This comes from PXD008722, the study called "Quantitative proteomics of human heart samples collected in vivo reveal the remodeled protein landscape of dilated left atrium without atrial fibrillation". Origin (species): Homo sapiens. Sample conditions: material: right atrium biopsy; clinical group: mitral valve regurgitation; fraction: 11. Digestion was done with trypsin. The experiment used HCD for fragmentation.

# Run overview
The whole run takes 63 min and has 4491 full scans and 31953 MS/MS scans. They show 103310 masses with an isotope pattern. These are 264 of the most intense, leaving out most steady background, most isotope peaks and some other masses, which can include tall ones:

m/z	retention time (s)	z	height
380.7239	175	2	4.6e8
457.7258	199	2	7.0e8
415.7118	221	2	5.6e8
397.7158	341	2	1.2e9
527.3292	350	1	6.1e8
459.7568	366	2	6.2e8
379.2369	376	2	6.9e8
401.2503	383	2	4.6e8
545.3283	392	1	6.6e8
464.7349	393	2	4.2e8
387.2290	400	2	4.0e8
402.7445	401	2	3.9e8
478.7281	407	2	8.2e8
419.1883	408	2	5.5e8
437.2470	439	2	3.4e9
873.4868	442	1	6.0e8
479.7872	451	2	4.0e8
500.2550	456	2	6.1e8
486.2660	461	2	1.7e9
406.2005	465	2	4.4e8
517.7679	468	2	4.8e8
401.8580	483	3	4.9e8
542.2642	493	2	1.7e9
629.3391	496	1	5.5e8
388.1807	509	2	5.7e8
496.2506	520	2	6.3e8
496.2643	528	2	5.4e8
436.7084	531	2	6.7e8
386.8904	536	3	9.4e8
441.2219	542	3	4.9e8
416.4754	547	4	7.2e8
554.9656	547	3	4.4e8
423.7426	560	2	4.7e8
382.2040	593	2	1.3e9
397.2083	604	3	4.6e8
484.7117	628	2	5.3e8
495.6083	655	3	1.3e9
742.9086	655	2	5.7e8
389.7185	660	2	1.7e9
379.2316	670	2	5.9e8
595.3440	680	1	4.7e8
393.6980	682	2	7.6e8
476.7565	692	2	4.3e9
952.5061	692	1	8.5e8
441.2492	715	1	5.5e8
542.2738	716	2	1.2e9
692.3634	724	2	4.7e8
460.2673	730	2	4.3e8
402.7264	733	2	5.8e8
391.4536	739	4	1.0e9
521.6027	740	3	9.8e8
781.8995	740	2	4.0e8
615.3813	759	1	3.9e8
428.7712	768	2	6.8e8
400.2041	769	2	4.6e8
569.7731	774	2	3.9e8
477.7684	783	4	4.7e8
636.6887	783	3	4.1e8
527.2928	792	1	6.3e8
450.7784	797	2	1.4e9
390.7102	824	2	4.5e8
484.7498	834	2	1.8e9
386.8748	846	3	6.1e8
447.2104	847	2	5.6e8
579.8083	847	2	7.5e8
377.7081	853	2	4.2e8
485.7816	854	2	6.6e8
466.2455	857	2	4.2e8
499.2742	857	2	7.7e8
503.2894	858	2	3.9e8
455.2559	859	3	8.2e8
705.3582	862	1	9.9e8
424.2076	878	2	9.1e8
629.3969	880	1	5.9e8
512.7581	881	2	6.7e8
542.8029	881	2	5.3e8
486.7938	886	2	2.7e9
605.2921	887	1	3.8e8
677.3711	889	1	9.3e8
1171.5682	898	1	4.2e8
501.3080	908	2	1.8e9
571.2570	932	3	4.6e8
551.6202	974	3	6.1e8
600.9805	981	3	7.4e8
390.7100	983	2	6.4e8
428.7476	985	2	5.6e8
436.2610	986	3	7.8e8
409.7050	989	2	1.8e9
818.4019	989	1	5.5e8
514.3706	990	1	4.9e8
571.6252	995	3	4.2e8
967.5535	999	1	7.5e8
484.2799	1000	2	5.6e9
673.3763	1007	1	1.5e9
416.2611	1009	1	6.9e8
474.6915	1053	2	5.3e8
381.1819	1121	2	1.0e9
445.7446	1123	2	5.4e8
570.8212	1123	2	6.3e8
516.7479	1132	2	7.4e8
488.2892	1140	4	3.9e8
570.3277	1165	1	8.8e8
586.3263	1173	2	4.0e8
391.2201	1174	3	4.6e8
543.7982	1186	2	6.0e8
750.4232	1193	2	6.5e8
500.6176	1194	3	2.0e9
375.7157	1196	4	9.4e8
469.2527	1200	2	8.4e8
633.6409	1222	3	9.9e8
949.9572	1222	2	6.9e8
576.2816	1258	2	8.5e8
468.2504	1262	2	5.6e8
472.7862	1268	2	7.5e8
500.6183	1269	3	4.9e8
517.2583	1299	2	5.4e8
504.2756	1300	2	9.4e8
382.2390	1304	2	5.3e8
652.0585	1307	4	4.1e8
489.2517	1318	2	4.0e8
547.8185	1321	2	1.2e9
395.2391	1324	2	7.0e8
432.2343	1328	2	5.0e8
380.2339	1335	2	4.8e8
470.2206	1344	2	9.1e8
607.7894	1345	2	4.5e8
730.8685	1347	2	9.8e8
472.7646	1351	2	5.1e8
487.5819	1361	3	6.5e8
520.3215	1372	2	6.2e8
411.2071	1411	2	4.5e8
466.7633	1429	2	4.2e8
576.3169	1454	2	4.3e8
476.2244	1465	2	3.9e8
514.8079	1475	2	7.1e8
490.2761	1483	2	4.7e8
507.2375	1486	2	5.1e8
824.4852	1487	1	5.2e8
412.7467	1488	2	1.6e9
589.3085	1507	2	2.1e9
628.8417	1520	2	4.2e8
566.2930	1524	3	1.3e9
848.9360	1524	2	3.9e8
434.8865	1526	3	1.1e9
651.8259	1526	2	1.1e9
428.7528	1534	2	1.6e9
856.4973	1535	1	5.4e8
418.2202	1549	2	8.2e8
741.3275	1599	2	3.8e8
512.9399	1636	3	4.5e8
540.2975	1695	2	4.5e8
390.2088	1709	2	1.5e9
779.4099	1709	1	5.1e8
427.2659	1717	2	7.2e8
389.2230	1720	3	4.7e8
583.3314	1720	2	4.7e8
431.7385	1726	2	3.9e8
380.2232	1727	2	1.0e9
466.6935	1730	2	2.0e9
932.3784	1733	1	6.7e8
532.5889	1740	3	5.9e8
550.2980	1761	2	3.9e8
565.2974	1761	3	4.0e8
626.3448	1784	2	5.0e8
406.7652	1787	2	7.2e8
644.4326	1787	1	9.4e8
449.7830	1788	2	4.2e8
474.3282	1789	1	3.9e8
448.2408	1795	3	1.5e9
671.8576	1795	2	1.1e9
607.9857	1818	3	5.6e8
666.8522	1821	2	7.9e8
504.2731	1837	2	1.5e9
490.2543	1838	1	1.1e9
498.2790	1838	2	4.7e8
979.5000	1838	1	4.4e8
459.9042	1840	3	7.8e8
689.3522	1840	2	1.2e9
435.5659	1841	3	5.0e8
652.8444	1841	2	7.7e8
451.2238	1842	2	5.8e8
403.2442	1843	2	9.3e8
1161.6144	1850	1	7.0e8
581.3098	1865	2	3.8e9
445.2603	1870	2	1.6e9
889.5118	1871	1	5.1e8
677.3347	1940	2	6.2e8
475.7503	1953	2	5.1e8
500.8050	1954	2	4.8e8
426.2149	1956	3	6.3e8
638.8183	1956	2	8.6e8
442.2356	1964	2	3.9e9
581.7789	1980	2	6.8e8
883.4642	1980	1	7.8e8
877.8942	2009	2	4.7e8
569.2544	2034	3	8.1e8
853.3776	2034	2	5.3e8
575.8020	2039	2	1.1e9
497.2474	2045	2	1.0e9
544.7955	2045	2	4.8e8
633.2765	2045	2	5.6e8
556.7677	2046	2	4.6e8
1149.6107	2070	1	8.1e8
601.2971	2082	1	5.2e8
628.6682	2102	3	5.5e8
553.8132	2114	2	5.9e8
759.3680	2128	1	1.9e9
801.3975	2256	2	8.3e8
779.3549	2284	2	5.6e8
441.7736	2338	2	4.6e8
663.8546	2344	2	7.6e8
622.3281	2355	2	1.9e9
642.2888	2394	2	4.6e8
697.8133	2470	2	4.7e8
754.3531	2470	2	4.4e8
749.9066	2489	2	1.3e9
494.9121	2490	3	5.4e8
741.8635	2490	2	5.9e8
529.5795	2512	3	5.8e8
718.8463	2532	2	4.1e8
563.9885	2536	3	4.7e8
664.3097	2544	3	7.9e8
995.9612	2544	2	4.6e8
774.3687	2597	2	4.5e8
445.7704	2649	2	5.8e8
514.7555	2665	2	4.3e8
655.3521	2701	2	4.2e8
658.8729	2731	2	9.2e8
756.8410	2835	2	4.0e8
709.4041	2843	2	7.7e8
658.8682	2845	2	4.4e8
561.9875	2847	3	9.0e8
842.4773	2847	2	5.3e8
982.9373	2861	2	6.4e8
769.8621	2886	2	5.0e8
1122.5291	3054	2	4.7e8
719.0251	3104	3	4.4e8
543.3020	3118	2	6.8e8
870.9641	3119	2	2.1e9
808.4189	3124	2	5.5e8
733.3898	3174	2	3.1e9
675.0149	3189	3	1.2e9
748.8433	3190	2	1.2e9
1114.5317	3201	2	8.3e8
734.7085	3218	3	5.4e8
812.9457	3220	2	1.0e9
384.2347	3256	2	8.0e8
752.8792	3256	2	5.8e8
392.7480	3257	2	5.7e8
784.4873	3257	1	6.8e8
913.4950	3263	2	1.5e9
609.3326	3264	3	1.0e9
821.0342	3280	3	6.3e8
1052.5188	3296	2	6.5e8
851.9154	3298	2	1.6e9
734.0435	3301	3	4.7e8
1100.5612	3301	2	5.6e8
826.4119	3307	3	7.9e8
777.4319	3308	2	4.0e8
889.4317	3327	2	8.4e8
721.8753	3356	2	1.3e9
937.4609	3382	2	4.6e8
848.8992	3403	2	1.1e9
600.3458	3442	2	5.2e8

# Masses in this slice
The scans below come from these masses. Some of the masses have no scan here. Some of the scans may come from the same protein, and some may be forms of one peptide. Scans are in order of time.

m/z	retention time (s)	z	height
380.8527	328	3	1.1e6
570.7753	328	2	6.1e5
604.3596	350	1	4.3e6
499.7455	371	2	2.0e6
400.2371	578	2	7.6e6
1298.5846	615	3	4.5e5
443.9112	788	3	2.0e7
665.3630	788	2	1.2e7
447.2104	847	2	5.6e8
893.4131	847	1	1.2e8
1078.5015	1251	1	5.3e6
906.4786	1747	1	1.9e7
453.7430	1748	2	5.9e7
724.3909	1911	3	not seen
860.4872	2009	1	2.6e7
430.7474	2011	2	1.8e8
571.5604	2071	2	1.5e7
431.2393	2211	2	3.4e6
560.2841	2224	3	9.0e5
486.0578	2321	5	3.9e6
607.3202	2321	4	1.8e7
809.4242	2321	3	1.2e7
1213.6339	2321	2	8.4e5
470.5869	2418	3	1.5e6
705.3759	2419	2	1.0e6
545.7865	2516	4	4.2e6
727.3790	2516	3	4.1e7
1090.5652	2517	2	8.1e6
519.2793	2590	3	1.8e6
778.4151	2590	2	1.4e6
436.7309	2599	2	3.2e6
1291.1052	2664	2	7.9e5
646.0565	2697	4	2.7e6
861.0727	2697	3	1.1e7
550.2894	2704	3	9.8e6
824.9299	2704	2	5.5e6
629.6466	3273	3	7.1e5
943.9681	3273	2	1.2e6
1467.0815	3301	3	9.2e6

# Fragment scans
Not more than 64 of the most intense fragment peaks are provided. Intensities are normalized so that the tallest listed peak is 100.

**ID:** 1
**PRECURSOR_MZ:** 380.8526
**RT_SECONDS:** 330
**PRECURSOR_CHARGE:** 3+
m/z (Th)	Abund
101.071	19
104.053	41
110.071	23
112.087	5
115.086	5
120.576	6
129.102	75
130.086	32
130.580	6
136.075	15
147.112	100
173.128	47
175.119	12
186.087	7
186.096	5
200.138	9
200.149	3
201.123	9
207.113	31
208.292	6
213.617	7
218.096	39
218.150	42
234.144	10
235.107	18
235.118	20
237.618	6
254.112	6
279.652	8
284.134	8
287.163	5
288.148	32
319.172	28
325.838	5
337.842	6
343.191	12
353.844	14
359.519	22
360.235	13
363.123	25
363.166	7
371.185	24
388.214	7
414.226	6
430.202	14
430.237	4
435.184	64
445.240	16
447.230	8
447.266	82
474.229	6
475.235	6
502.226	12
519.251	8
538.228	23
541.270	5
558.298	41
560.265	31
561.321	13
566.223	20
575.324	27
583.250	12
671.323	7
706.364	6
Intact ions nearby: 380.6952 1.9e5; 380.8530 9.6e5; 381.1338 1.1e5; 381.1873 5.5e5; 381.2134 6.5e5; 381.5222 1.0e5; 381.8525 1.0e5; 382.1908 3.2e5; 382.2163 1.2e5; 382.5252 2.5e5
Explained peaks: 147.112 = y1; 360.235 = y3; 447.266 = y4; 575.324 = y5; 706.364 = y6; 288.148 = b2; 435.184 = b3; 218.096 = b3²⁺; 566.223 = b4; 129.102 = y1-H2O; 130.086 = y1-NH3; 430.237 = y4-NH3; 558.298 = y5-NH3; 279.652 = y5-NH3²⁺; 371.185 = b3-CH4SO; 502.226 = b4-CH4SO; 538.228 = a4; 359.519 = precursor-CH4SO³⁺; 101.071 = imm. Q; 104.053 = imm. M; 112.087 = imm. R-NH3
Proposed peptide: RMM(+15.99)MQSGRK (confidence 95%) / RM(+15.99)MMQSGRK (confidence 5%)

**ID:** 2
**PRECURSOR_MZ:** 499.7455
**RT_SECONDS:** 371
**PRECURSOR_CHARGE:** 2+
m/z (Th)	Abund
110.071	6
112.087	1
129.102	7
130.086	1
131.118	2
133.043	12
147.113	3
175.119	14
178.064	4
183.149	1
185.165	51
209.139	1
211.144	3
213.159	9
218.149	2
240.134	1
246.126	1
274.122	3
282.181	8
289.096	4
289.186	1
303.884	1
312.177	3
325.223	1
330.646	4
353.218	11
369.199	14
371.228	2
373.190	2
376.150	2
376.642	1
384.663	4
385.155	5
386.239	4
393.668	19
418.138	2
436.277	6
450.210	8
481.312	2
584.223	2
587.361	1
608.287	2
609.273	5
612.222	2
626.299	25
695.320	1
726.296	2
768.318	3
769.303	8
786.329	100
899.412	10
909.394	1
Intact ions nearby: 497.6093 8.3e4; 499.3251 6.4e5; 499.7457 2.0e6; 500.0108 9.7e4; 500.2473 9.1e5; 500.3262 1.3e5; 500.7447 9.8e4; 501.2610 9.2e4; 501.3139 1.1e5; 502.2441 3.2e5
Explained peaks: 175.119 = y1; 312.177 = y2; 369.199 = y3; 626.299 = y5; 786.329 = y6; 393.668 = y6²⁺; 899.412 = y7; 450.210 = y7²⁺; 213.159 = b2; 373.190 = b3; 608.287 = y5-H2O; 609.273 = y5-NH3; 768.318 = y6-H2O; 769.303 = y6-NH3; 384.663 = y6-H2O²⁺; 385.155 = y6-NH3²⁺; 185.165 = a2; 246.126 = internal-IC(+57.02)-CO; 274.122 = internal-IC(+57.02); 289.096 = internal-C(+57.02)Q; 418.138 = internal-C(+57.02)QE; 110.071 = imm. H; 112.087 = imm. R-NH3; 133.043 = imm. C(cam)
Proposed peptide: VIC(+57.02)QEGHR (confidence 99%)

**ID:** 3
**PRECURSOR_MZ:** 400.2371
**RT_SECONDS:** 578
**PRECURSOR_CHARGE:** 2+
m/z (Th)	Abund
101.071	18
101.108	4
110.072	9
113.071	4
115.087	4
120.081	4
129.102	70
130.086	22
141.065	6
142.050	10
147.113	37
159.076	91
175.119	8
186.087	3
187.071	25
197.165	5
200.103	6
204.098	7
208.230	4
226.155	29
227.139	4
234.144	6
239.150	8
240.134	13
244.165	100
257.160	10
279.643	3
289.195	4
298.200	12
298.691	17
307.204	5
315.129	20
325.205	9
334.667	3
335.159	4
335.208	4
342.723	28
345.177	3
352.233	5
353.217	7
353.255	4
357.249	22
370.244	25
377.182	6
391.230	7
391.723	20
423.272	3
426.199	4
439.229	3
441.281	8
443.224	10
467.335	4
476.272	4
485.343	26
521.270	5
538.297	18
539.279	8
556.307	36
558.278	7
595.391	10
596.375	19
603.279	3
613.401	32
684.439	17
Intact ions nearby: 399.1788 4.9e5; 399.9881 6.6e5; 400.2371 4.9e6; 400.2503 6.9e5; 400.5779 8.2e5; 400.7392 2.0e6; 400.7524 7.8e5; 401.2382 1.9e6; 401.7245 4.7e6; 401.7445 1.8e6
Explained peaks: 147.113 = y1; 244.165 = y2; 357.249 = y3; 485.343 = y4; 613.401 = y5; 307.204 = y5²⁺; 187.071 = b2; 315.129 = b3; 443.224 = b4; 556.307 = b5; 129.102 = y1-H2O; 130.086 = y1-NH3; 226.155 = y2-H2O; 227.139 = y2-NH3; 467.335 = y4-H2O; 596.375 = y5-NH3; 298.691 = y5-NH3²⁺; 426.199 = b4-NH3; 538.297 = b5-H2O; 539.279 = b5-NH3; 159.076 = a2; 391.230 = precursor-H2O²⁺; 391.723 = precursor-NH3²⁺; 186.087 = internal-GQ; 257.160 = internal-QK; 370.244 = internal-QKL; 101.071 = imm. Q; 101.108 = imm. K
Proposed peptide: EGQKLPK (confidence 45%) / EGQKIPK (confidence 45%)

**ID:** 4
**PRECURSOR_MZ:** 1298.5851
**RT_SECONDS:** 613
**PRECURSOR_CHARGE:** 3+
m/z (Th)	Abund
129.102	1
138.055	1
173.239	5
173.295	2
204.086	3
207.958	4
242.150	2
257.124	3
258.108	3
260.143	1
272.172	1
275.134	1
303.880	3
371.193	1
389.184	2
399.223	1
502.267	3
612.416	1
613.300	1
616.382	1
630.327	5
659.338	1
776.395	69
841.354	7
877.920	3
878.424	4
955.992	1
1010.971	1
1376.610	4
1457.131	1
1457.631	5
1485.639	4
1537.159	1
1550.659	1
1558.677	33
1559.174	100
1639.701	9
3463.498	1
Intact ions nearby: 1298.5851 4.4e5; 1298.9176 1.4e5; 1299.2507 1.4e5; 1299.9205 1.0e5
Explained peaks: -
Proposed peptide: unidentified

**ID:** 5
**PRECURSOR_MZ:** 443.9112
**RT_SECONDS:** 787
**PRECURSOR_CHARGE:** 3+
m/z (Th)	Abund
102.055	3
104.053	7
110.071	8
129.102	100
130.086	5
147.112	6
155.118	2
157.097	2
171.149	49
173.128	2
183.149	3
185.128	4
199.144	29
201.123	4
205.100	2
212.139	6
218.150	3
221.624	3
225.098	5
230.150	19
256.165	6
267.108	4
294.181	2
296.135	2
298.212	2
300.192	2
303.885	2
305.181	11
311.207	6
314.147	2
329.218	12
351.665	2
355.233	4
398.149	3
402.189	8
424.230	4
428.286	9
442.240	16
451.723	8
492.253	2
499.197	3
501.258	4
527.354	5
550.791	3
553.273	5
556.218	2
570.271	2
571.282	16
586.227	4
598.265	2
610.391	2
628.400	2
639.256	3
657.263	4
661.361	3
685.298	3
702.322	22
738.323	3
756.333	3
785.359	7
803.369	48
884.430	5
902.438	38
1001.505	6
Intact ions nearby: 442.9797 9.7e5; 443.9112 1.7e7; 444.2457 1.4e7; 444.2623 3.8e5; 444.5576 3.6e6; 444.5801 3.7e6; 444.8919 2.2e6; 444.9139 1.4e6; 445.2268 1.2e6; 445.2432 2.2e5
Explained peaks: 147.112 = y1; 218.150 = y2; 305.181 = y3; 442.240 = y4; 221.624 = y4²⁺; 571.282 = y5; 702.322 = y6; 351.665 = y6²⁺; 803.369 = y7; 402.189 = y7²⁺; 902.438 = y8; 451.723 = y8²⁺; 1001.505 = y9; 501.258 = y9²⁺; 550.791 = y10²⁺; 230.150 = b2; 329.218 = b3; 428.286 = b4; 527.354 = b5; 628.400 = b6; 129.102 = y1-H2O; 130.086 = y1-NH3; 201.123 = y2-NH3; 424.230 = y4-H2O; 553.273 = y5-H2O; 685.298 = y6-NH3; 785.359 = y7-H2O; 884.430 = y8-H2O; 492.253 = y9-H2O²⁺; 212.139 = b2-H2O; 311.207 = b3-H2O; 610.391 = b6-H2O; 171.149 = internal-VV-CO; 199.144 = internal-VV; 225.098 = internal-HS; 267.108 = internal-EH; 296.135 = internal-HSA; 298.212 = internal-VVV; 300.192 = internal-VVT; 398.149 = internal-MEH; 499.197 = internal-TMEH; 102.055 = imm. E; 104.053 = imm. M; 110.071 = imm. H
Proposed peptide: TKVVVTMEHSAK (confidence 99%)

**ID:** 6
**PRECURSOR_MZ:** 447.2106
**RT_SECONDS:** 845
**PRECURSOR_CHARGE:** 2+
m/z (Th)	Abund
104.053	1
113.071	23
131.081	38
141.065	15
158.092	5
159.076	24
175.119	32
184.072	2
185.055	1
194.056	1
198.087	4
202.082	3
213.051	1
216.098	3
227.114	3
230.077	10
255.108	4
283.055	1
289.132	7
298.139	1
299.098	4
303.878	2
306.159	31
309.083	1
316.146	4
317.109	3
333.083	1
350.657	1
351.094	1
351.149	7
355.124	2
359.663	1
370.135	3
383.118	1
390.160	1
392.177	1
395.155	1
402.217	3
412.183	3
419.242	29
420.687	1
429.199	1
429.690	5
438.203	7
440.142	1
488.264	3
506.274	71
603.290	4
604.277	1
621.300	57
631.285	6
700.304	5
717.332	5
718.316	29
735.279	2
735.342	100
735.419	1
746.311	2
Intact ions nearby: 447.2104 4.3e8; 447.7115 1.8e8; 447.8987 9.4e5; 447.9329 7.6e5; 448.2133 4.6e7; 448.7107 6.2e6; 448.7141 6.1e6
Explained peaks: 175.119 = y1; 306.159 = y2; 419.242 = y3; 506.274 = y4; 621.300 = y5; 735.342 = y6; 159.076 = b2; 158.092 = y1-NH3; 289.132 = y2-NH3; 402.217 = y3-NH3; 488.264 = y4-H2O; 603.290 = y5-H2O; 604.277 = y5-NH3; 717.332 = y6-H2O; 718.316 = y6-NH3; 359.663 = y6-NH3²⁺; 141.065 = b2-H2O; 255.108 = b3-H2O; 370.135 = b4-H2O; 131.081 = a2; 438.203 = precursor-H2O²⁺; 198.087 = internal-TN-H2O; 202.082 = internal-ND-CO; 216.098 = internal-TN; 230.077 = internal-ND; 299.098 = internal-NDS-H2O; 317.109 = internal-NDS; 104.053 = imm. M
Proposed peptide: GTNDSLMR (confidence 99%)

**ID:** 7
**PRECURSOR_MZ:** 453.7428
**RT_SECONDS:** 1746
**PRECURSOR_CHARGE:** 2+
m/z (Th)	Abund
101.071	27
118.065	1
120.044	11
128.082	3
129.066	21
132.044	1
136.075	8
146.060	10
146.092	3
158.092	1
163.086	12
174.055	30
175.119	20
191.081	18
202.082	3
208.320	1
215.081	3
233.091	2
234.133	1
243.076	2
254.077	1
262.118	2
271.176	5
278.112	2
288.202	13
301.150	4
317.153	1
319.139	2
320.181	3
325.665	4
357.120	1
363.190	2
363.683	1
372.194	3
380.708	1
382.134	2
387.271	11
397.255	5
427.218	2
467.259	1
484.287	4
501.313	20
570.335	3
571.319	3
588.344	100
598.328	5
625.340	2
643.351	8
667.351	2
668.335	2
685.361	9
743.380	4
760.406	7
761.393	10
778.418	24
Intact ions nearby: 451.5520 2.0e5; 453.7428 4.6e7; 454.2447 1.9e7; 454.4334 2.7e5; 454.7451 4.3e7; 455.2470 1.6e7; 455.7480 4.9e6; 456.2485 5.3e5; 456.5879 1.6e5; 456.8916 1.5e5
Explained peaks: 175.119 = y1; 288.202 = y2; 387.271 = y3; 501.313 = y4; 588.344 = y5; 778.418 = y6; 129.066 = b2; 319.139 = b3; 158.092 = y1-NH3; 271.176 = y2-NH3; 484.287 = y4-NH3; 570.335 = y5-H2O; 571.319 = y5-NH3; 760.406 = y6-H2O; 761.393 = y6-NH3; 380.708 = y6-H2O²⁺; 101.071 = a2; 202.082 = internal-SN; 262.118 = internal-AW(+3.99); 278.112 = internal-W(+3.99)S; 301.150 = internal-SNV
Proposed peptide: GAW(+3.99)SNVLR (confidence 90%)

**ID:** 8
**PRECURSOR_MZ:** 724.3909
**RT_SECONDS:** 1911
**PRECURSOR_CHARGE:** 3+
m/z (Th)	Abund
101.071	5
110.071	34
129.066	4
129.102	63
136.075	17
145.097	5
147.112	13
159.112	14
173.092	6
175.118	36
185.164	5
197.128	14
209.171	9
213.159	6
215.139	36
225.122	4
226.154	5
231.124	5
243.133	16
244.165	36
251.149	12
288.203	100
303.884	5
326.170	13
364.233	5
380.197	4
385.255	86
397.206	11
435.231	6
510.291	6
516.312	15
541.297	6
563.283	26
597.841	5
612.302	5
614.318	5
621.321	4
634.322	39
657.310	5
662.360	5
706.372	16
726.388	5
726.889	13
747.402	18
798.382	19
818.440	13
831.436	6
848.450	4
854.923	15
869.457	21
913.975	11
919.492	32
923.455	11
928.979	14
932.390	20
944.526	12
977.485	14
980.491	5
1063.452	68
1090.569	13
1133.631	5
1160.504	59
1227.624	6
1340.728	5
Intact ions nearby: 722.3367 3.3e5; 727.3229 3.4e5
Explained peaks: 147.112 = y1; 244.165 = y2; 621.321 = y5; 848.450 = y7; 977.485 = y8; 1090.569 = y9; 1227.624 = y10; 614.318 = y10²⁺; 1340.728 = y11; 928.979 = y15²⁺; 831.436 = b7; 944.526 = b8; 541.297 = b9²⁺; 597.841 = b10²⁺; 662.360 = b11²⁺; 726.388 = b12²⁺; 913.975 = b15²⁺; 129.102 = y1-H2O; 226.154 = y2-H2O; 435.231 = b4-NH3; 563.283 = b5-H2O; 159.112 = a2; 364.233 = internal-HII; 101.071 = imm. Q; 110.071 = imm. H
Proposed peptide: SVKHEHIIHLEQVFETPK (confidence 99%)

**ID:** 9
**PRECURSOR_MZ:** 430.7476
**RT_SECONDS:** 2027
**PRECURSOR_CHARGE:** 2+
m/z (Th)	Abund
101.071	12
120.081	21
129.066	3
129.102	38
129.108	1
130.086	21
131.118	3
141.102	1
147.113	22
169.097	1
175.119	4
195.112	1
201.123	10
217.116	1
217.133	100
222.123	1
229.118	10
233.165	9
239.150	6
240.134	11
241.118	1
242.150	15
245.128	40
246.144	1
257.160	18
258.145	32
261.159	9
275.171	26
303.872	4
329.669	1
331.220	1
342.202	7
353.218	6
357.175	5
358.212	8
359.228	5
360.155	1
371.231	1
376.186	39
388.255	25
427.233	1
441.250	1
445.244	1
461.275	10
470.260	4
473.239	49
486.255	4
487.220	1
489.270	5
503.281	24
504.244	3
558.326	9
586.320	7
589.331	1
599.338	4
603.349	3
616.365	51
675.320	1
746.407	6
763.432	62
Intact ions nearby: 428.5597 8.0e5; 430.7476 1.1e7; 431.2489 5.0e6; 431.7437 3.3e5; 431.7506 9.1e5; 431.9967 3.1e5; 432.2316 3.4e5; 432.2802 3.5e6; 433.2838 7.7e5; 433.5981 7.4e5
Explained peaks: 147.113 = y1; 275.171 = y2; 388.255 = y3; 503.281 = y4; 616.365 = y5; 763.432 = y6; 245.128 = b2; 358.212 = b3; 473.239 = b4; 586.320 = b5; 129.102 = y1-H2O; 130.086 = y1-NH3; 257.160 = y2-H2O; 258.145 = y2-NH3; 371.231 = y3-NH3; 486.255 = y4-NH3; 599.338 = y5-NH3; 746.407 = y6-NH3; 217.133 = a2; 445.244 = a4; 558.326 = a5; 201.123 = internal-LD-CO; 229.118 = internal-LD; 233.165 = internal-FL-CO; 242.150 = internal-IQ; 261.159 = internal-FL; 342.202 = internal-LDI; 357.175 = internal-DIQ; 376.186 = internal-FLD; 470.260 = internal-LDIQ; 489.270 = internal-FLDI; 101.071 = imm. Q; 120.081 = imm. F
Proposed peptide: PFLDIQK (confidence 99%)

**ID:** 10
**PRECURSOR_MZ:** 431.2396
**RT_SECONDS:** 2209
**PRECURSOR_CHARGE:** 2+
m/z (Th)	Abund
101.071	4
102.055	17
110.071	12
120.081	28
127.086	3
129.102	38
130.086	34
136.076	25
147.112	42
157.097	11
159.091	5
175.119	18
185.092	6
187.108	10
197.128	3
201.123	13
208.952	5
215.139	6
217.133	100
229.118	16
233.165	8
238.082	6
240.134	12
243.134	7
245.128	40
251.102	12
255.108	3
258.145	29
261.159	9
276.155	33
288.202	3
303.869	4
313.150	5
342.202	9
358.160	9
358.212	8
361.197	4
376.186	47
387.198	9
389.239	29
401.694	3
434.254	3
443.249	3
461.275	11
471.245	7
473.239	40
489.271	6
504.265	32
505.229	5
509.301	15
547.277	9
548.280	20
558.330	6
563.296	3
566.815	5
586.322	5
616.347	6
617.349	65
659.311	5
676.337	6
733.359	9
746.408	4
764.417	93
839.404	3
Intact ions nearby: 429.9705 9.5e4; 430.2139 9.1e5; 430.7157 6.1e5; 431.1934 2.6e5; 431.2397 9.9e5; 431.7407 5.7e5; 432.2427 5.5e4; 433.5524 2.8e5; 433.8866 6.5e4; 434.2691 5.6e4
Relative to scan 9, this peptide measures about 0.98 Da heavier. The peaks in common include that scan's b2, b3, b4, b5 and y1. Moved by the same mass: scan 9's y2 to 276.155, y3 to 389.239, y4 to 504.265, y5 to 617.349, y6 to 764.417.
Explained peaks: 147.112 = y1; 276.155 = y2; 389.239 = y3; 504.265 = y4; 617.349 = y5; 764.417 = y6; 245.128 = b2; 358.212 = b3; 473.239 = b4; 586.322 = b5; 129.102 = y1-H2O; 130.086 = y1-NH3; 258.145 = y2-H2O; 746.408 = y6-H2O; 217.133 = a2; 558.330 = a5; 201.123 = internal-LD-CO; 215.139 = internal-IQ(+0.98)-CO; 229.118 = internal-LD; 233.165 = internal-FL-CO; 243.134 = internal-IQ(+0.98); 261.159 = internal-FL; 342.202 = internal-LDI; 358.160 = internal-DIQ(+0.98); 376.186 = internal-FLD; 471.245 = internal-LDIQ(+0.98); 489.271 = internal-FLDI; 120.081 = imm. F
Proposed peptide: PFLDIQ(+0.98)K (confidence 99%)

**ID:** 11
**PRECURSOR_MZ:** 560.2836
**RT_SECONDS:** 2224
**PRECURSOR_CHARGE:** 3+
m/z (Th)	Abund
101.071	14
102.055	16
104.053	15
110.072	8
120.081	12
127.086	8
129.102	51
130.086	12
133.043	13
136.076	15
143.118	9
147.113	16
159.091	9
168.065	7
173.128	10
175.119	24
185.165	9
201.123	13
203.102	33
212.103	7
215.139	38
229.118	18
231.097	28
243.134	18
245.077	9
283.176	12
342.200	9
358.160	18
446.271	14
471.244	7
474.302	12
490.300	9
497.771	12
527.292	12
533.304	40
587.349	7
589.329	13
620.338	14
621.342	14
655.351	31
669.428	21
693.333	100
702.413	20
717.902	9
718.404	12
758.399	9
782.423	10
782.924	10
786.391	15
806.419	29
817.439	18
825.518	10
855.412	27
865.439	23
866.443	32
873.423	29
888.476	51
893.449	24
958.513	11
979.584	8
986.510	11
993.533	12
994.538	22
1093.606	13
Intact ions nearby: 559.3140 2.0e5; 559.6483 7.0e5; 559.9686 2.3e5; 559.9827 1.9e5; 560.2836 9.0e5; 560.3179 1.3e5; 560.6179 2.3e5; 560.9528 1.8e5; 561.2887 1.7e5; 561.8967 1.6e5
Explained peaks: 175.119 = y1; 446.271 = y4; 533.304 = y5; 693.333 = y6; 806.419 = y7; 893.449 = y8; 527.292 = b5; 655.351 = b6; 786.391 = b7; 873.423 = b8; 986.510 = b9; 855.412 = b8-H2O; 758.399 = a7; 958.513 = a9; 101.071 = imm. Q; 104.053 = imm. M; 133.043 = imm. C(cam)
Proposed peptide: ADRLAQMSIC(+57.02)SSLAR (confidence 99%)

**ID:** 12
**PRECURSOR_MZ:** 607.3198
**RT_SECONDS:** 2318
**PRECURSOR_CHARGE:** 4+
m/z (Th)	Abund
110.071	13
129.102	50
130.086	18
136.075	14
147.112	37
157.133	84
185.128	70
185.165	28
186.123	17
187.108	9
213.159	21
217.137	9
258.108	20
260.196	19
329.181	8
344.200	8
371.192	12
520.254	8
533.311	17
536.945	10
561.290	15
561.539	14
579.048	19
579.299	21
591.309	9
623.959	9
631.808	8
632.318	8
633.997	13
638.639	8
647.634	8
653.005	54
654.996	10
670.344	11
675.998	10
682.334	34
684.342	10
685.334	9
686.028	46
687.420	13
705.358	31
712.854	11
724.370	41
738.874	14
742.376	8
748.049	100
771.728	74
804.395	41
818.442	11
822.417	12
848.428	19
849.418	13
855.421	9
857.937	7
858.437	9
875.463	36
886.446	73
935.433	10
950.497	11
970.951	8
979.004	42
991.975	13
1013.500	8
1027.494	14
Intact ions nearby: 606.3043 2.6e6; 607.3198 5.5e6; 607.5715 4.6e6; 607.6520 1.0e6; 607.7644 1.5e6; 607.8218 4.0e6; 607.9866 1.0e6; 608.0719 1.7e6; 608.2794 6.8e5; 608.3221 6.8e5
Explained peaks: 147.112 = y1; 260.196 = y2; 533.311 = y4; 705.358 = y6; 818.442 = y7; 875.463 = y8; 822.417 = y14²⁺; 857.937 = y15²⁺; 886.446 = y16²⁺; 950.497 = y17²⁺; 633.997 = y17³⁺; 979.004 = y18²⁺; 653.005 = y18³⁺; 686.028 = y19³⁺; 724.370 = y20³⁺; 748.049 = y21³⁺; 561.290 = y21⁴⁺; 771.728 = y22³⁺; 579.048 = y22⁴⁺; 185.128 = b2; 371.192 = b4; 536.945 = b16³⁺; 1027.494 = b20²⁺; 685.334 = b20³⁺; 129.102 = y1-H2O; 130.086 = y1-NH3; 858.437 = y8-NH3; 849.418 = y15-NH3²⁺; 157.133 = a2; 186.123 = internal-GK; 258.108 = internal-AAD; 110.071 = imm. H; 561.539 = y21⁴⁺+i; 579.299 = y22⁴⁺+i
Proposed peptide: LAADVGKGAAQREFHGLGDC(+57.02)IIK (confidence 99%)

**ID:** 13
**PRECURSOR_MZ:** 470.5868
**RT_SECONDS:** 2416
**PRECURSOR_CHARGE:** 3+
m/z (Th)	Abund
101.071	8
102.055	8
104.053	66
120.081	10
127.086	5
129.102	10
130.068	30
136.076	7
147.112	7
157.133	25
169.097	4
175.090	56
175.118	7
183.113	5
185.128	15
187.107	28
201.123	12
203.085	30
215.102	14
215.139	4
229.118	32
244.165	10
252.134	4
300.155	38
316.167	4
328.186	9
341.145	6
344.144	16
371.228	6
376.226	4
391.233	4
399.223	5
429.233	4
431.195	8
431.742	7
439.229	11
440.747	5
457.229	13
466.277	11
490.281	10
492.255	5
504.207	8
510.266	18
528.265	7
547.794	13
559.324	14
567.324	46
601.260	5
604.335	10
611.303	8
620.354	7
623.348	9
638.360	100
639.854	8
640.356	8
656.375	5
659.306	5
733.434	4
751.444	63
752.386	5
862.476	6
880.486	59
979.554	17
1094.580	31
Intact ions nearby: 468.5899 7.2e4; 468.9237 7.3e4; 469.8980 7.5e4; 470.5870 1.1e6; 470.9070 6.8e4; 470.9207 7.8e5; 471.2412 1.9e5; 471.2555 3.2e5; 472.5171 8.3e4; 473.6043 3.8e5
Explained peaks: 147.112 = y1; 466.277 = y3; 567.324 = y4; 638.360 = y5; 751.444 = y6; 376.226 = y6²⁺; 880.486 = y7; 440.747 = y7²⁺; 979.554 = y8; 490.281 = y8²⁺; 1094.580 = y9; 547.794 = y9²⁺; 604.335 = y10²⁺; 639.854 = y11²⁺; 203.085 = b2; 316.167 = b3; 431.195 = b4; 659.306 = b6; 129.102 = y1-H2O; 620.354 = y5-H2O; 733.434 = y6-H2O; 862.476 = y7-H2O; 431.742 = y7-H2O²⁺; 175.090 = a2; 157.133 = internal-AL-CO; 185.128 = internal-AL; 187.107 = internal-DV-CO; 201.123 = internal-LD-CO; 215.102 = internal-DV; 229.118 = internal-LD; 300.155 = internal-ALD; 328.186 = internal-LDV; 344.144 = internal-DVE; 399.223 = internal-ALDV; 457.229 = internal-LDVE; 492.255 = internal-ATYR; 102.055 = imm. E; 104.053 = imm. M; 136.076 = imm. Y; 640.356 = y11²⁺+i
Proposed peptide: MALDVEIATYRK (confidence 99%)

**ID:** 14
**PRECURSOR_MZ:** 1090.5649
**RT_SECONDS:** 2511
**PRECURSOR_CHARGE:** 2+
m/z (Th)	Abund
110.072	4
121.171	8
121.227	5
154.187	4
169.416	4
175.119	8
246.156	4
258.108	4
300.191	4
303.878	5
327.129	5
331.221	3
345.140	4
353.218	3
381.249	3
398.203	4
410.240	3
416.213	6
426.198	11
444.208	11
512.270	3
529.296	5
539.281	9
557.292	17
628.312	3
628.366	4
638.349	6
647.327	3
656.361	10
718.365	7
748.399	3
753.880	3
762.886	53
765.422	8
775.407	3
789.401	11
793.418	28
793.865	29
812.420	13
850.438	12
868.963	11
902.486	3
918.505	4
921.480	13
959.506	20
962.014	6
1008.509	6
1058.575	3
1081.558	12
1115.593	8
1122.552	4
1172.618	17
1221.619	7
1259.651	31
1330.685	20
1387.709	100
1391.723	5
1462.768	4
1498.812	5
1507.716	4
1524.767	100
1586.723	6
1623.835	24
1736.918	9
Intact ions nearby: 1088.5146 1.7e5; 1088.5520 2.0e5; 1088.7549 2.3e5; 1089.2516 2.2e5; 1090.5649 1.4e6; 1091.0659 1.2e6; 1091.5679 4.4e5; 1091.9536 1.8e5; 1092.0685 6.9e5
Explained peaks: 175.119 = y1; 246.156 = y2; 647.327 = y5; 718.365 = y6; 789.401 = y7; 902.486 = y8; 959.506 = y9; 1058.575 = y10; 1115.593 = y11; 1172.618 = y12; 1259.651 = y13; 1330.685 = y14; 1387.709 = y15; 1524.767 = y16; 762.886 = y16²⁺; 1623.835 = y17; 812.420 = y17²⁺; 1736.918 = y18; 868.963 = y18²⁺; 918.505 = y19²⁺; 962.014 = y20²⁺; 258.108 = b3; 345.140 = b4; 444.208 = b5; 557.292 = b6; 656.361 = b7; 793.418 = b8; 850.438 = b9; 921.480 = b10; 1008.509 = b11; 1122.552 = b13; 1221.619 = b14; 1391.723 = b16; 1462.768 = b17; 753.880 = y16-H2O²⁺; 327.129 = b4-H2O; 426.198 = b5-H2O; 539.281 = b6-H2O; 638.349 = b7-H2O; 775.407 = b8-H2O; 416.213 = a5; 529.296 = a6; 628.366 = a7; 765.422 = a8; 1081.558 = precursor-H2O²⁺; 300.191 = internal-SVL; 110.072 = imm. H
Proposed peptide: AGESVLVHGASGGVGLAAC(+57.02)QIAR (confidence 99%)

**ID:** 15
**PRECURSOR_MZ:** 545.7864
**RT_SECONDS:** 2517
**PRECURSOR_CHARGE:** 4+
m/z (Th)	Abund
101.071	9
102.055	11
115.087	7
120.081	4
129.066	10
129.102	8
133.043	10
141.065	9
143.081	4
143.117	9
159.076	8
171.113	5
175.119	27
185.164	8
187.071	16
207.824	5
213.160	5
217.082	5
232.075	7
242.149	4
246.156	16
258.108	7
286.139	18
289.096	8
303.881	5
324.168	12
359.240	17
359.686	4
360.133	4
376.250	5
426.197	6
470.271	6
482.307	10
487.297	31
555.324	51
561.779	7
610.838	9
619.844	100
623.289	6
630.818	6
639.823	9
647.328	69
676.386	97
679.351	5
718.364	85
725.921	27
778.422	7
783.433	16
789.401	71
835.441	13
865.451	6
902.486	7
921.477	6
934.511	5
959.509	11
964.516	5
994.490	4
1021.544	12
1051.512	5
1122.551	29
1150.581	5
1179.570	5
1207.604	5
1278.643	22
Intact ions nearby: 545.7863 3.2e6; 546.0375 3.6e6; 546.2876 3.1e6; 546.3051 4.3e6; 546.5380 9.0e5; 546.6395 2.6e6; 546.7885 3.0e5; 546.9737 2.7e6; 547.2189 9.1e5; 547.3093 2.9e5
Same neutral mass as scan 14, in a different charge state and at about the same time. Shared peaks include scan 14's b13, y1, y2, y5, y6, y7, y8 and y9.
Explained peaks: 175.119 = y1; 246.156 = y2; 359.240 = y3; 487.297 = y4; 647.328 = y5; 324.168 = y5²⁺; 718.364 = y6; 359.686 = y6²⁺; 789.401 = y7; 902.486 = y8; 959.509 = y9; 129.066 = b2; 258.108 = b3; 921.477 = b10; 1122.551 = b13; 561.779 = b13²⁺; 1278.643 = b15; 639.823 = b15²⁺; 470.271 = y4-NH3; 426.197 = b5-H2O; 630.818 = b15-H2O²⁺; 101.071 = a2; 115.087 = internal-AA-CO; 141.065 = internal-AS-H2O; 143.081 = internal-AA; 143.117 = internal-GL-CO; 159.076 = internal-AS; 171.113 = internal-GL; 185.164 = internal-VL-CO; 187.071 = internal-GE; 213.160 = internal-VL; 217.082 = internal-ES; 232.075 = internal-AC(+57.02); 242.149 = internal-QI; 289.096 = internal-C(+57.02)Q; 360.133 = internal-AC(+57.02)Q; 102.055 = imm. E; 133.043 = imm. C(cam)
Proposed peptide: AGESVLVHGASGGVGLAAC(+57.02)QIAR (confidence 99%)

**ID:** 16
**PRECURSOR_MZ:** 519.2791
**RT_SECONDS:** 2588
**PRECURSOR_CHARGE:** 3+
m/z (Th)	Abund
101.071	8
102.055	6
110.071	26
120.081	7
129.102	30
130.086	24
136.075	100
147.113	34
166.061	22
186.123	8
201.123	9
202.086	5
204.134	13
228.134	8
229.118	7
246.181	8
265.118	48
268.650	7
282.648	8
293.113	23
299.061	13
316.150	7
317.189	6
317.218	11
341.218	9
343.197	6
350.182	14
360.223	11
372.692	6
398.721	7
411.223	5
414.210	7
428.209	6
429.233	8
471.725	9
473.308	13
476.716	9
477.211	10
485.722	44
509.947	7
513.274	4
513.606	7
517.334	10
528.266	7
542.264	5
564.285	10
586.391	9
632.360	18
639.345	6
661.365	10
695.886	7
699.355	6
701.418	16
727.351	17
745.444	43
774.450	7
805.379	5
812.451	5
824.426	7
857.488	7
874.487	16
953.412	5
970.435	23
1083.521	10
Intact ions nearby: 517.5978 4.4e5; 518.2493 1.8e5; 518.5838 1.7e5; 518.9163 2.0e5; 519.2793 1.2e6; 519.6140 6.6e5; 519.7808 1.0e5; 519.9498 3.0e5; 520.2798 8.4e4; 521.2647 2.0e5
Explained peaks: 147.113 = y1; 246.181 = y2; 360.223 = y3; 473.308 = y4; 586.391 = y5; 701.418 = y6; 639.345 = y10²⁺; 695.886 = y11²⁺; 166.061 = b1; 564.285 = b4; 282.648 = b4²⁺; 727.351 = b5; 428.209 = b6²⁺; 970.435 = b7; 485.722 = b7²⁺; 1083.521 = b8; 542.264 = b8²⁺; 129.102 = y1-H2O; 130.086 = y1-NH3; 343.197 = y3-NH3; 812.451 = y7-NH3; 953.412 = b7-NH3; 476.716 = b7-H2O²⁺; 477.211 = b7-NH3²⁺; 699.355 = a5; 513.274 = precursor-H2O³⁺; 513.606 = precursor-NH3³⁺; 201.123 = internal-DL-CO; 228.134 = internal-LN; 229.118 = internal-DL; 265.118 = internal-EY-CO; 293.113 = internal-EY; 341.218 = internal-LLN; 101.071 = imm. Q; 102.055 = imm. E; 110.071 = imm. H; 136.075 = imm. Y
Proposed peptide: (+27.99)-HLREYQDLLNVK (confidence 85%)

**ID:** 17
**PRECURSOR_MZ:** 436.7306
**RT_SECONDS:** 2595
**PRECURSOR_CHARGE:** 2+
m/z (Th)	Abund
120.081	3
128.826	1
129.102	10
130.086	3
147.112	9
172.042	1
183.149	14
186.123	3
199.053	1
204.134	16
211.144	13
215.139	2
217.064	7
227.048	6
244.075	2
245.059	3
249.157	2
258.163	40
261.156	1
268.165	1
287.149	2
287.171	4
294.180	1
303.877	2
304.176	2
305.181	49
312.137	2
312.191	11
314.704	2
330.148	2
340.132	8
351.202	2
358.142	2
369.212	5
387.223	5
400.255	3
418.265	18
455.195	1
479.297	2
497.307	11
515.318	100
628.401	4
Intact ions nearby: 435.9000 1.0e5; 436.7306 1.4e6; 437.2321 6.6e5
Explained peaks: 147.112 = y1; 204.134 = y2; 305.181 = y3; 418.265 = y4; 515.318 = y5; 258.163 = y5²⁺; 628.401 = y6; 314.704 = y6²⁺; 245.059 = b2; 358.142 = b3; 455.195 = b4; 129.102 = y1-H2O; 130.086 = y1-NH3; 186.123 = y2-H2O; 287.171 = y3-H2O; 400.255 = y4-H2O; 497.307 = y5-H2O; 249.157 = y5-H2O²⁺; 227.048 = b2-H2O; 340.132 = b3-H2O; 217.064 = a2; 330.148 = a3; 183.149 = internal-LP-CO; 211.144 = internal-LP; 215.139 = internal-TL; 294.180 = internal-TLP-H2O; 312.191 = internal-TLP; 369.212 = internal-PLTG
Proposed peptide: C(+39.99)TLPLTGK (confidence 75%)

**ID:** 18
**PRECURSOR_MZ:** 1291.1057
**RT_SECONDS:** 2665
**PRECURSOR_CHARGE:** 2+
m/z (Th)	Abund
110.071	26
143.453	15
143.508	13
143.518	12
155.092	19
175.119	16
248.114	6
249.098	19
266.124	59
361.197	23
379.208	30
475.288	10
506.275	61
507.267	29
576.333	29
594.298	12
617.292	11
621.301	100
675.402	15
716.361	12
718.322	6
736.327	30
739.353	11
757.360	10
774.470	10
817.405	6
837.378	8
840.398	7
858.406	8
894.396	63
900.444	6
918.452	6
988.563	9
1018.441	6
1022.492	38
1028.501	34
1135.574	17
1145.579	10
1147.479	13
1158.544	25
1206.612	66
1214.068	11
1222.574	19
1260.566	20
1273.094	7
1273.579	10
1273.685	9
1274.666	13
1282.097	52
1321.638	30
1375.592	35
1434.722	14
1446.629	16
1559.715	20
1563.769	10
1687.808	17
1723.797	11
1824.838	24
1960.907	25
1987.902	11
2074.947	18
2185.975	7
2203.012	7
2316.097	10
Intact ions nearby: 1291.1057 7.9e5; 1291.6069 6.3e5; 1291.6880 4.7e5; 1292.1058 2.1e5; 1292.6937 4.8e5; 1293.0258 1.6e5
Relative to scan 6, the neutral mass is about 1687.79 Da heavier. The peaks in common include that scan's y1, y4 and y5.
Explained peaks: 175.119 = y1; 506.275 = y4; 621.301 = y5; 736.327 = y6; 837.378 = y7; 894.396 = y8; 1022.492 = y9; 1135.574 = y10; 1206.612 = y11; 1321.638 = y12; 1434.722 = y13; 1563.769 = y14; 1723.797 = y15; 1824.838 = y16; 1987.902 = y17; 2074.947 = y18; 2203.012 = y19; 2316.097 = y20; 1158.544 = y20²⁺; 1222.574 = y21²⁺; 266.124 = b2; 379.208 = b3; 507.267 = b4; 594.298 = b5; 757.360 = b6; 858.406 = b7; 1018.441 = b8; 1147.479 = b9; 1260.566 = b10; 1375.592 = b11; 1446.629 = b12; 1559.715 = b13; 1687.808 = b14; 1960.907 = b17; 718.322 = y6-H2O; 2185.975 = y19-NH3; 1214.068 = y21-NH3²⁺; 248.114 = b2-H2O; 249.098 = b2-NH3; 361.197 = b3-H2O; 739.353 = b6-H2O; 840.398 = b7-H2O; 1282.097 = precursor-H2O²⁺; 110.071 = imm. H
Proposed peptide: HQIQSYTC(+57.02)EIDALKGTN(+0.98)DSLMR (confidence 99%)

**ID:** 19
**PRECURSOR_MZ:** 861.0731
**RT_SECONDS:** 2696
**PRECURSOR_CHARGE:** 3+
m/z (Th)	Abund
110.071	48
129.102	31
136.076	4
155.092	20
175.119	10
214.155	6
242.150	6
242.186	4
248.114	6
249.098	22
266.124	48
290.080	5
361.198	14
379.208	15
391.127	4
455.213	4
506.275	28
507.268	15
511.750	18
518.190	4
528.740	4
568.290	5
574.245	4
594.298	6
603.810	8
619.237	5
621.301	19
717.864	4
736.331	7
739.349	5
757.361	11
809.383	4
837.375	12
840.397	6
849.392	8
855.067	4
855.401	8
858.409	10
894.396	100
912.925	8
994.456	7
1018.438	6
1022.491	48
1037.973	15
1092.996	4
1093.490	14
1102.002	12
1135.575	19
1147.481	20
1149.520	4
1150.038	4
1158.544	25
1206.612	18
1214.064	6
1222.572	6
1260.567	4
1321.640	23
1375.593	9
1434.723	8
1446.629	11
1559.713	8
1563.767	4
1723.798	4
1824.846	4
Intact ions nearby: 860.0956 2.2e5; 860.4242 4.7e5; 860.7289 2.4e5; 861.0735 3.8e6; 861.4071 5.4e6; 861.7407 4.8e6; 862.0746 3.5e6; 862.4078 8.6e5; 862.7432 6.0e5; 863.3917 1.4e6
The same neutral mass as scan 18, at another charge. Recurring here: that scan's y11, y12, y13, y14, y15, y16, y20²⁺ and y21²⁺.
Explained peaks: 175.119 = y1; 506.275 = y4; 621.301 = y5; 736.331 = y6; 837.375 = y7; 894.396 = y8; 1022.491 = y9; 511.750 = y9²⁺; 1135.575 = y10; 568.290 = y10²⁺; 1206.612 = y11; 603.810 = y11²⁺; 1321.640 = y12; 1434.723 = y13; 717.864 = y13²⁺; 1563.767 = y14; 1723.798 = y15; 1824.846 = y16; 912.925 = y16²⁺; 994.456 = y17²⁺; 1037.973 = y18²⁺; 1102.002 = y19²⁺; 1158.544 = y20²⁺; 1222.572 = y21²⁺; 266.124 = b2; 379.208 = b3; 507.268 = b4; 594.298 = b5; 757.361 = b6; 858.409 = b7; 1018.438 = b8; 1147.481 = b9; 574.245 = b9²⁺; 1260.567 = b10; 1375.593 = b11; 1446.629 = b12; 1559.713 = b13; 1092.996 = y19-H2O²⁺; 1093.490 = y19-NH3²⁺; 1150.038 = y20-NH3²⁺; 1214.064 = y21-NH3²⁺; 248.114 = b2-H2O; 249.098 = b2-NH3; 361.198 = b3-H2O; 739.349 = b6-H2O; 840.397 = b7-H2O; 855.067 = precursor-H2O³⁺; 855.401 = precursor-NH3³⁺; 214.155 = internal-QI-CO; 242.150 = internal-QI; 242.186 = internal-LK; 290.080 = internal-C(+57.02)E; 391.127 = internal-TC(+57.02)E; 518.190 = internal-C(+57.02)EID; 110.071 = imm. H; 136.076 = imm. Y
Proposed peptide: HQIQSYTC(+57.02)EIDALKGTN(+0.98)DSLMR (confidence 99%)

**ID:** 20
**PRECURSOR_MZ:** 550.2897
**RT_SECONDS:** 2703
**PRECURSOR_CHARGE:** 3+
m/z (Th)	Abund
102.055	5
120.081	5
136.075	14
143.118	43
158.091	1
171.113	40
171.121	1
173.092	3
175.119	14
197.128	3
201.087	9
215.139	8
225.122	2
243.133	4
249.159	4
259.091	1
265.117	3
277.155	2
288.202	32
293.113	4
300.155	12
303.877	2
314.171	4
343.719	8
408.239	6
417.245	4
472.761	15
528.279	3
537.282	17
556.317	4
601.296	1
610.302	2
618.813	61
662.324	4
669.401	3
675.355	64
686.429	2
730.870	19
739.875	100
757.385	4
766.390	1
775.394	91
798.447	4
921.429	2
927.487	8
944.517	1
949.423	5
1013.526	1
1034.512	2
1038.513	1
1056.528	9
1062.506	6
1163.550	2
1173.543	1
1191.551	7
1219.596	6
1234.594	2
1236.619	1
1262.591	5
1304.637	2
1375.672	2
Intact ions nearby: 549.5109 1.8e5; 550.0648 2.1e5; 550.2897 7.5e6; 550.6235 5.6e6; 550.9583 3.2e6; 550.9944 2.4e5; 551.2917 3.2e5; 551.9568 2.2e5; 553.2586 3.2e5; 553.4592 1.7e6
Explained peaks: 175.119 = y1; 288.202 = y2; 417.245 = y3; 686.429 = y5; 343.719 = y5²⁺; 408.239 = y6²⁺; 944.517 = y7; 472.761 = y7²⁺; 537.282 = y8²⁺; 1236.619 = y9; 618.813 = y9²⁺; 675.355 = y10²⁺; 739.875 = y11²⁺; 775.394 = y12²⁺; 171.113 = b2; 300.155 = b3; 158.091 = y1-NH3; 556.317 = y4-NH3; 669.401 = y5-NH3; 798.447 = y6-NH3; 927.487 = y7-NH3; 1056.528 = y8-NH3; 528.279 = y8-H2O²⁺; 1219.596 = y9-NH3; 610.302 = y9-NH3²⁺; 730.870 = y11-H2O²⁺; 766.390 = y12-H2O²⁺; 143.118 = a2; 173.092 = internal-AE-CO; 201.087 = internal-AE; 215.139 = internal-EL-CO; 225.122 = internal-EL-H2O; 243.133 = internal-EL; 249.159 = internal-LY-CO; 259.091 = internal-EE; 265.117 = internal-YE-CO; 277.155 = internal-LY; 293.113 = internal-YE; 314.171 = internal-AEL; 102.055 = imm. E; 136.075 = imm. Y
Proposed peptide: VAELYEEELRELR (confidence 99%)

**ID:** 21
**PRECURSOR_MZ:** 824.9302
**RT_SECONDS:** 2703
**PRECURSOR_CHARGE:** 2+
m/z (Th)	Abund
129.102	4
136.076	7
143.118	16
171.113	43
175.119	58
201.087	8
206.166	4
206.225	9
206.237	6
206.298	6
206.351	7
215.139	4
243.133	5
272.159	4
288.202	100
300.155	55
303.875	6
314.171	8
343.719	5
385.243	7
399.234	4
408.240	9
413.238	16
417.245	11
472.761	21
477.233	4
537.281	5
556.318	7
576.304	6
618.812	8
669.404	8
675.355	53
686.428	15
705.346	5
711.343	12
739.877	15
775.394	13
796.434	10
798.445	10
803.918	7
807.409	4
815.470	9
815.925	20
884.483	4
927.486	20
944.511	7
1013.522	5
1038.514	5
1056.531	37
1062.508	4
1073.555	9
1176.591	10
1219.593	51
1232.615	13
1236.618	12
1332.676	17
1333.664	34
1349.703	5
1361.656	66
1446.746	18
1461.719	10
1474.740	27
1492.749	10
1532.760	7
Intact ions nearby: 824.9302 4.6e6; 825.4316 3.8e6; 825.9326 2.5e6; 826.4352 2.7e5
The same neutral mass as scan 20, at another charge and at about the same time. Shared peaks include scan 20's y7, y7²⁺, y8²⁺, y9, y9²⁺, y10²⁺, y11²⁺ and y12²⁺.
Explained peaks: 175.119 = y1; 288.202 = y2; 417.245 = y3; 686.428 = y5; 815.470 = y6; 408.240 = y6²⁺; 944.511 = y7; 472.761 = y7²⁺; 1073.555 = y8; 537.281 = y8²⁺; 1236.618 = y9; 618.812 = y9²⁺; 1349.703 = y10; 675.355 = y10²⁺; 739.877 = y11²⁺; 775.394 = y12²⁺; 171.113 = b2; 300.155 = b3; 413.238 = b4; 576.304 = b5; 705.346 = b6; 1232.615 = b10; 1361.656 = b11; 1474.740 = b12; 399.234 = y3-H2O; 556.318 = y4-NH3; 669.404 = y5-NH3; 798.445 = y6-NH3; 927.486 = y7-NH3; 1056.531 = y8-NH3; 1219.593 = y9-NH3; 1332.676 = y10-NH3; 1461.719 = y11-NH3; 1532.760 = y12-NH3; 143.118 = a2; 272.159 = a3; 385.243 = a4; 1333.664 = a11; 1446.746 = a12; 815.925 = precursor-H2O²⁺; 201.087 = internal-AE; 215.139 = internal-EL-CO; 243.133 = internal-EL; 314.171 = internal-AEL; 477.233 = internal-AELY; 136.076 = imm. Y
Proposed peptide: VAELYEEELRELR (confidence 99%)

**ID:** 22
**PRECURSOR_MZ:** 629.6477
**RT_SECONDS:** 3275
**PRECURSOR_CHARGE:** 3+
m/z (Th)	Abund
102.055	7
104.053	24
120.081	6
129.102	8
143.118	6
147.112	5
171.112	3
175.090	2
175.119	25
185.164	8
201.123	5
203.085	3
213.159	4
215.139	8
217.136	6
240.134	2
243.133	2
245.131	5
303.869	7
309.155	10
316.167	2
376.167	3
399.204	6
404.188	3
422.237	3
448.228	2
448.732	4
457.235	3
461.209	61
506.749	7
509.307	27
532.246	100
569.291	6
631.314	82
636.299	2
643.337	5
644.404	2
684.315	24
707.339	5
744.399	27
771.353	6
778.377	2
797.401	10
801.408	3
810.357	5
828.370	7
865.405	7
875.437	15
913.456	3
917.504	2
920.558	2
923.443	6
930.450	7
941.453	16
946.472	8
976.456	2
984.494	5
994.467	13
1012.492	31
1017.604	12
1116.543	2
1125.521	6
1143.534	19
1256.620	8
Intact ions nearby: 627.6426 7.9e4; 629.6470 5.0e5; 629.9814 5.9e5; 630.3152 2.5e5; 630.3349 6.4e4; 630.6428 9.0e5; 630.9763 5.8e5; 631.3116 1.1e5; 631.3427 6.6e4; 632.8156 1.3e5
Explained peaks: 175.119 = y1; 404.188 = y3; 461.209 = y4; 532.246 = y5; 631.314 = y6; 744.399 = y7; 875.437 = y8; 946.472 = y9; 240.134 = b2; 569.291 = b5; 771.353 = b7; 828.370 = b8; 941.453 = b9; 1012.492 = b10; 506.749 = b10²⁺; 1143.534 = b11; 1256.620 = b12; 309.155 = b3-H2O; 810.357 = b8-H2O; 923.443 = b9-H2O; 1125.521 = b11-H2O; 913.456 = a9; 984.494 = a10; 143.118 = internal-GI-CO; 171.112 = internal-GI; 175.090 = internal-AM-CO; 185.164 = internal-LV-CO; 201.123 = internal-LS; 203.085 = internal-AM; 213.159 = internal-LV; 215.139 = internal-EL-CO; 217.136 = internal-ML-CO; 243.133 = internal-EL; 245.131 = internal-ML; 316.167 = internal-IAM; 102.055 = imm. E; 104.053 = imm. M
Proposed peptide: (-17.03)-QKSELSDGIAMLVAGNDR (confidence 98%)

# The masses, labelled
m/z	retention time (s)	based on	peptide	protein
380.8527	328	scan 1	RMM(+15.99)MQSGRK (site uncertain)	SLC25A4 (or a close relative)
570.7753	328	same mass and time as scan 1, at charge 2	RMM(+15.99)MQSGRK (site uncertain)	SLC25A4 (or a close relative)
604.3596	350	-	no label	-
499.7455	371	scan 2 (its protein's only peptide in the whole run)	VIC(+57.02)QEGHR	ZNFX1 (rests on one peptide)
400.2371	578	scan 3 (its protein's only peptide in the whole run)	EGQKLPK (I or L uncertain)	GULP1 (or a close relative) (rests on one peptide)
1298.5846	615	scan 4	no label	-
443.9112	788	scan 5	TKVVVTMEHSAK	OXCT1
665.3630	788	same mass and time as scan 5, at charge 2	TKVVVTMEHSAK	OXCT1
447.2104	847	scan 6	GTNDSLMR	DES
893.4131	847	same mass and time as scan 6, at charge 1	GTNDSLMR	DES
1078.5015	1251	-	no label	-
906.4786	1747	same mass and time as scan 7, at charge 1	GAW(+3.99)SNVLR	SLC25A4 (or a close relative)
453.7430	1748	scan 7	GAW(+3.99)SNVLR	SLC25A4 (or a close relative)
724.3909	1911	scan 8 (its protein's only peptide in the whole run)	SVKHEHIIHLEQVFETPK	STK33 (rests on one peptide)
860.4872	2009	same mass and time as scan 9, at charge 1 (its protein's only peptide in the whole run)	PFLDIQK	NDUFS5 (rests on one peptide)
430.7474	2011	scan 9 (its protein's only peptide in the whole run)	PFLDIQK	NDUFS5 (rests on one peptide)
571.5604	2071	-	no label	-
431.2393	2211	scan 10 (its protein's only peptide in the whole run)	PFLDIQ(+0.98)K	NDUFS5 (rests on one peptide)
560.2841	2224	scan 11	ADRLAQMSIC(+57.02)SSLAR	BPNT1
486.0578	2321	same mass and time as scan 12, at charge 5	LAADVGKGAAQREFHGLGDC(+57.02)IIK	SLC25A4
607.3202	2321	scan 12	LAADVGKGAAQREFHGLGDC(+57.02)IIK	SLC25A4
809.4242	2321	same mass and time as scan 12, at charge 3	LAADVGKGAAQREFHGLGDC(+57.02)IIK	SLC25A4
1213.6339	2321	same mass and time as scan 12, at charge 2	LAADVGKGAAQREFHGLGDC(+57.02)IIK	SLC25A4
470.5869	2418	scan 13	MALDVEIATYRK	DES
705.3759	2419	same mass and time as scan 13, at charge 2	MALDVEIATYRK	DES
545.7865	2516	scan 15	AGESVLVHGASGGVGLAAC(+57.02)QIAR	CRYZ
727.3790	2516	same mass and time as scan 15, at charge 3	AGESVLVHGASGGVGLAAC(+57.02)QIAR	CRYZ
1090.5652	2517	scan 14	AGESVLVHGASGGVGLAAC(+57.02)QIAR	CRYZ
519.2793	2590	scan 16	(+27.99)-HLREYQDLLNVK	DES (or a close relative)
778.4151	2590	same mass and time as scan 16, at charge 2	(+27.99)-HLREYQDLLNVK	DES (or a close relative)
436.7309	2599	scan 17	C(+39.99)TLPLTGK (uncertain)	OXCT1, if the peptide is right
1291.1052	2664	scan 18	HQIQSYTC(+57.02)EIDALKGTN(+0.98)DSLMR	DES
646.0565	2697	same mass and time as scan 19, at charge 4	HQIQSYTC(+57.02)EIDALKGTN(+0.98)DSLMR	DES
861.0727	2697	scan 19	HQIQSYTC(+57.02)EIDALKGTN(+0.98)DSLMR	DES
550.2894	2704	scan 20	VAELYEEELRELR	DES
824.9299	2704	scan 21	VAELYEEELRELR	DES
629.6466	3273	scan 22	(-17.03)-QKSELSDGIAMLVAGNDR	TRIM54
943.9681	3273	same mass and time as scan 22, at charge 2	(-17.03)-QKSELSDGIAMLVAGNDR	TRIM54
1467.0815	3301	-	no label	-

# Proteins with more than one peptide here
- Scans 1, 7 and 12: 3 peptides of ADP/ATP translocase 1 (SLC25A4, P12235). These scans cover residues 141-163, 237-245 and 273-280 of its 298 residues. 2 of the peptides could also come from a close relative.
- Scans 6, 13, 16, 18, 19, 20 and 21: 5 peptides of Desmin (DES, P17661). These scans cover residues 151-163, 326-347 and 384-407 of its 470 residues. 1 of the peptides could also come from a close relative.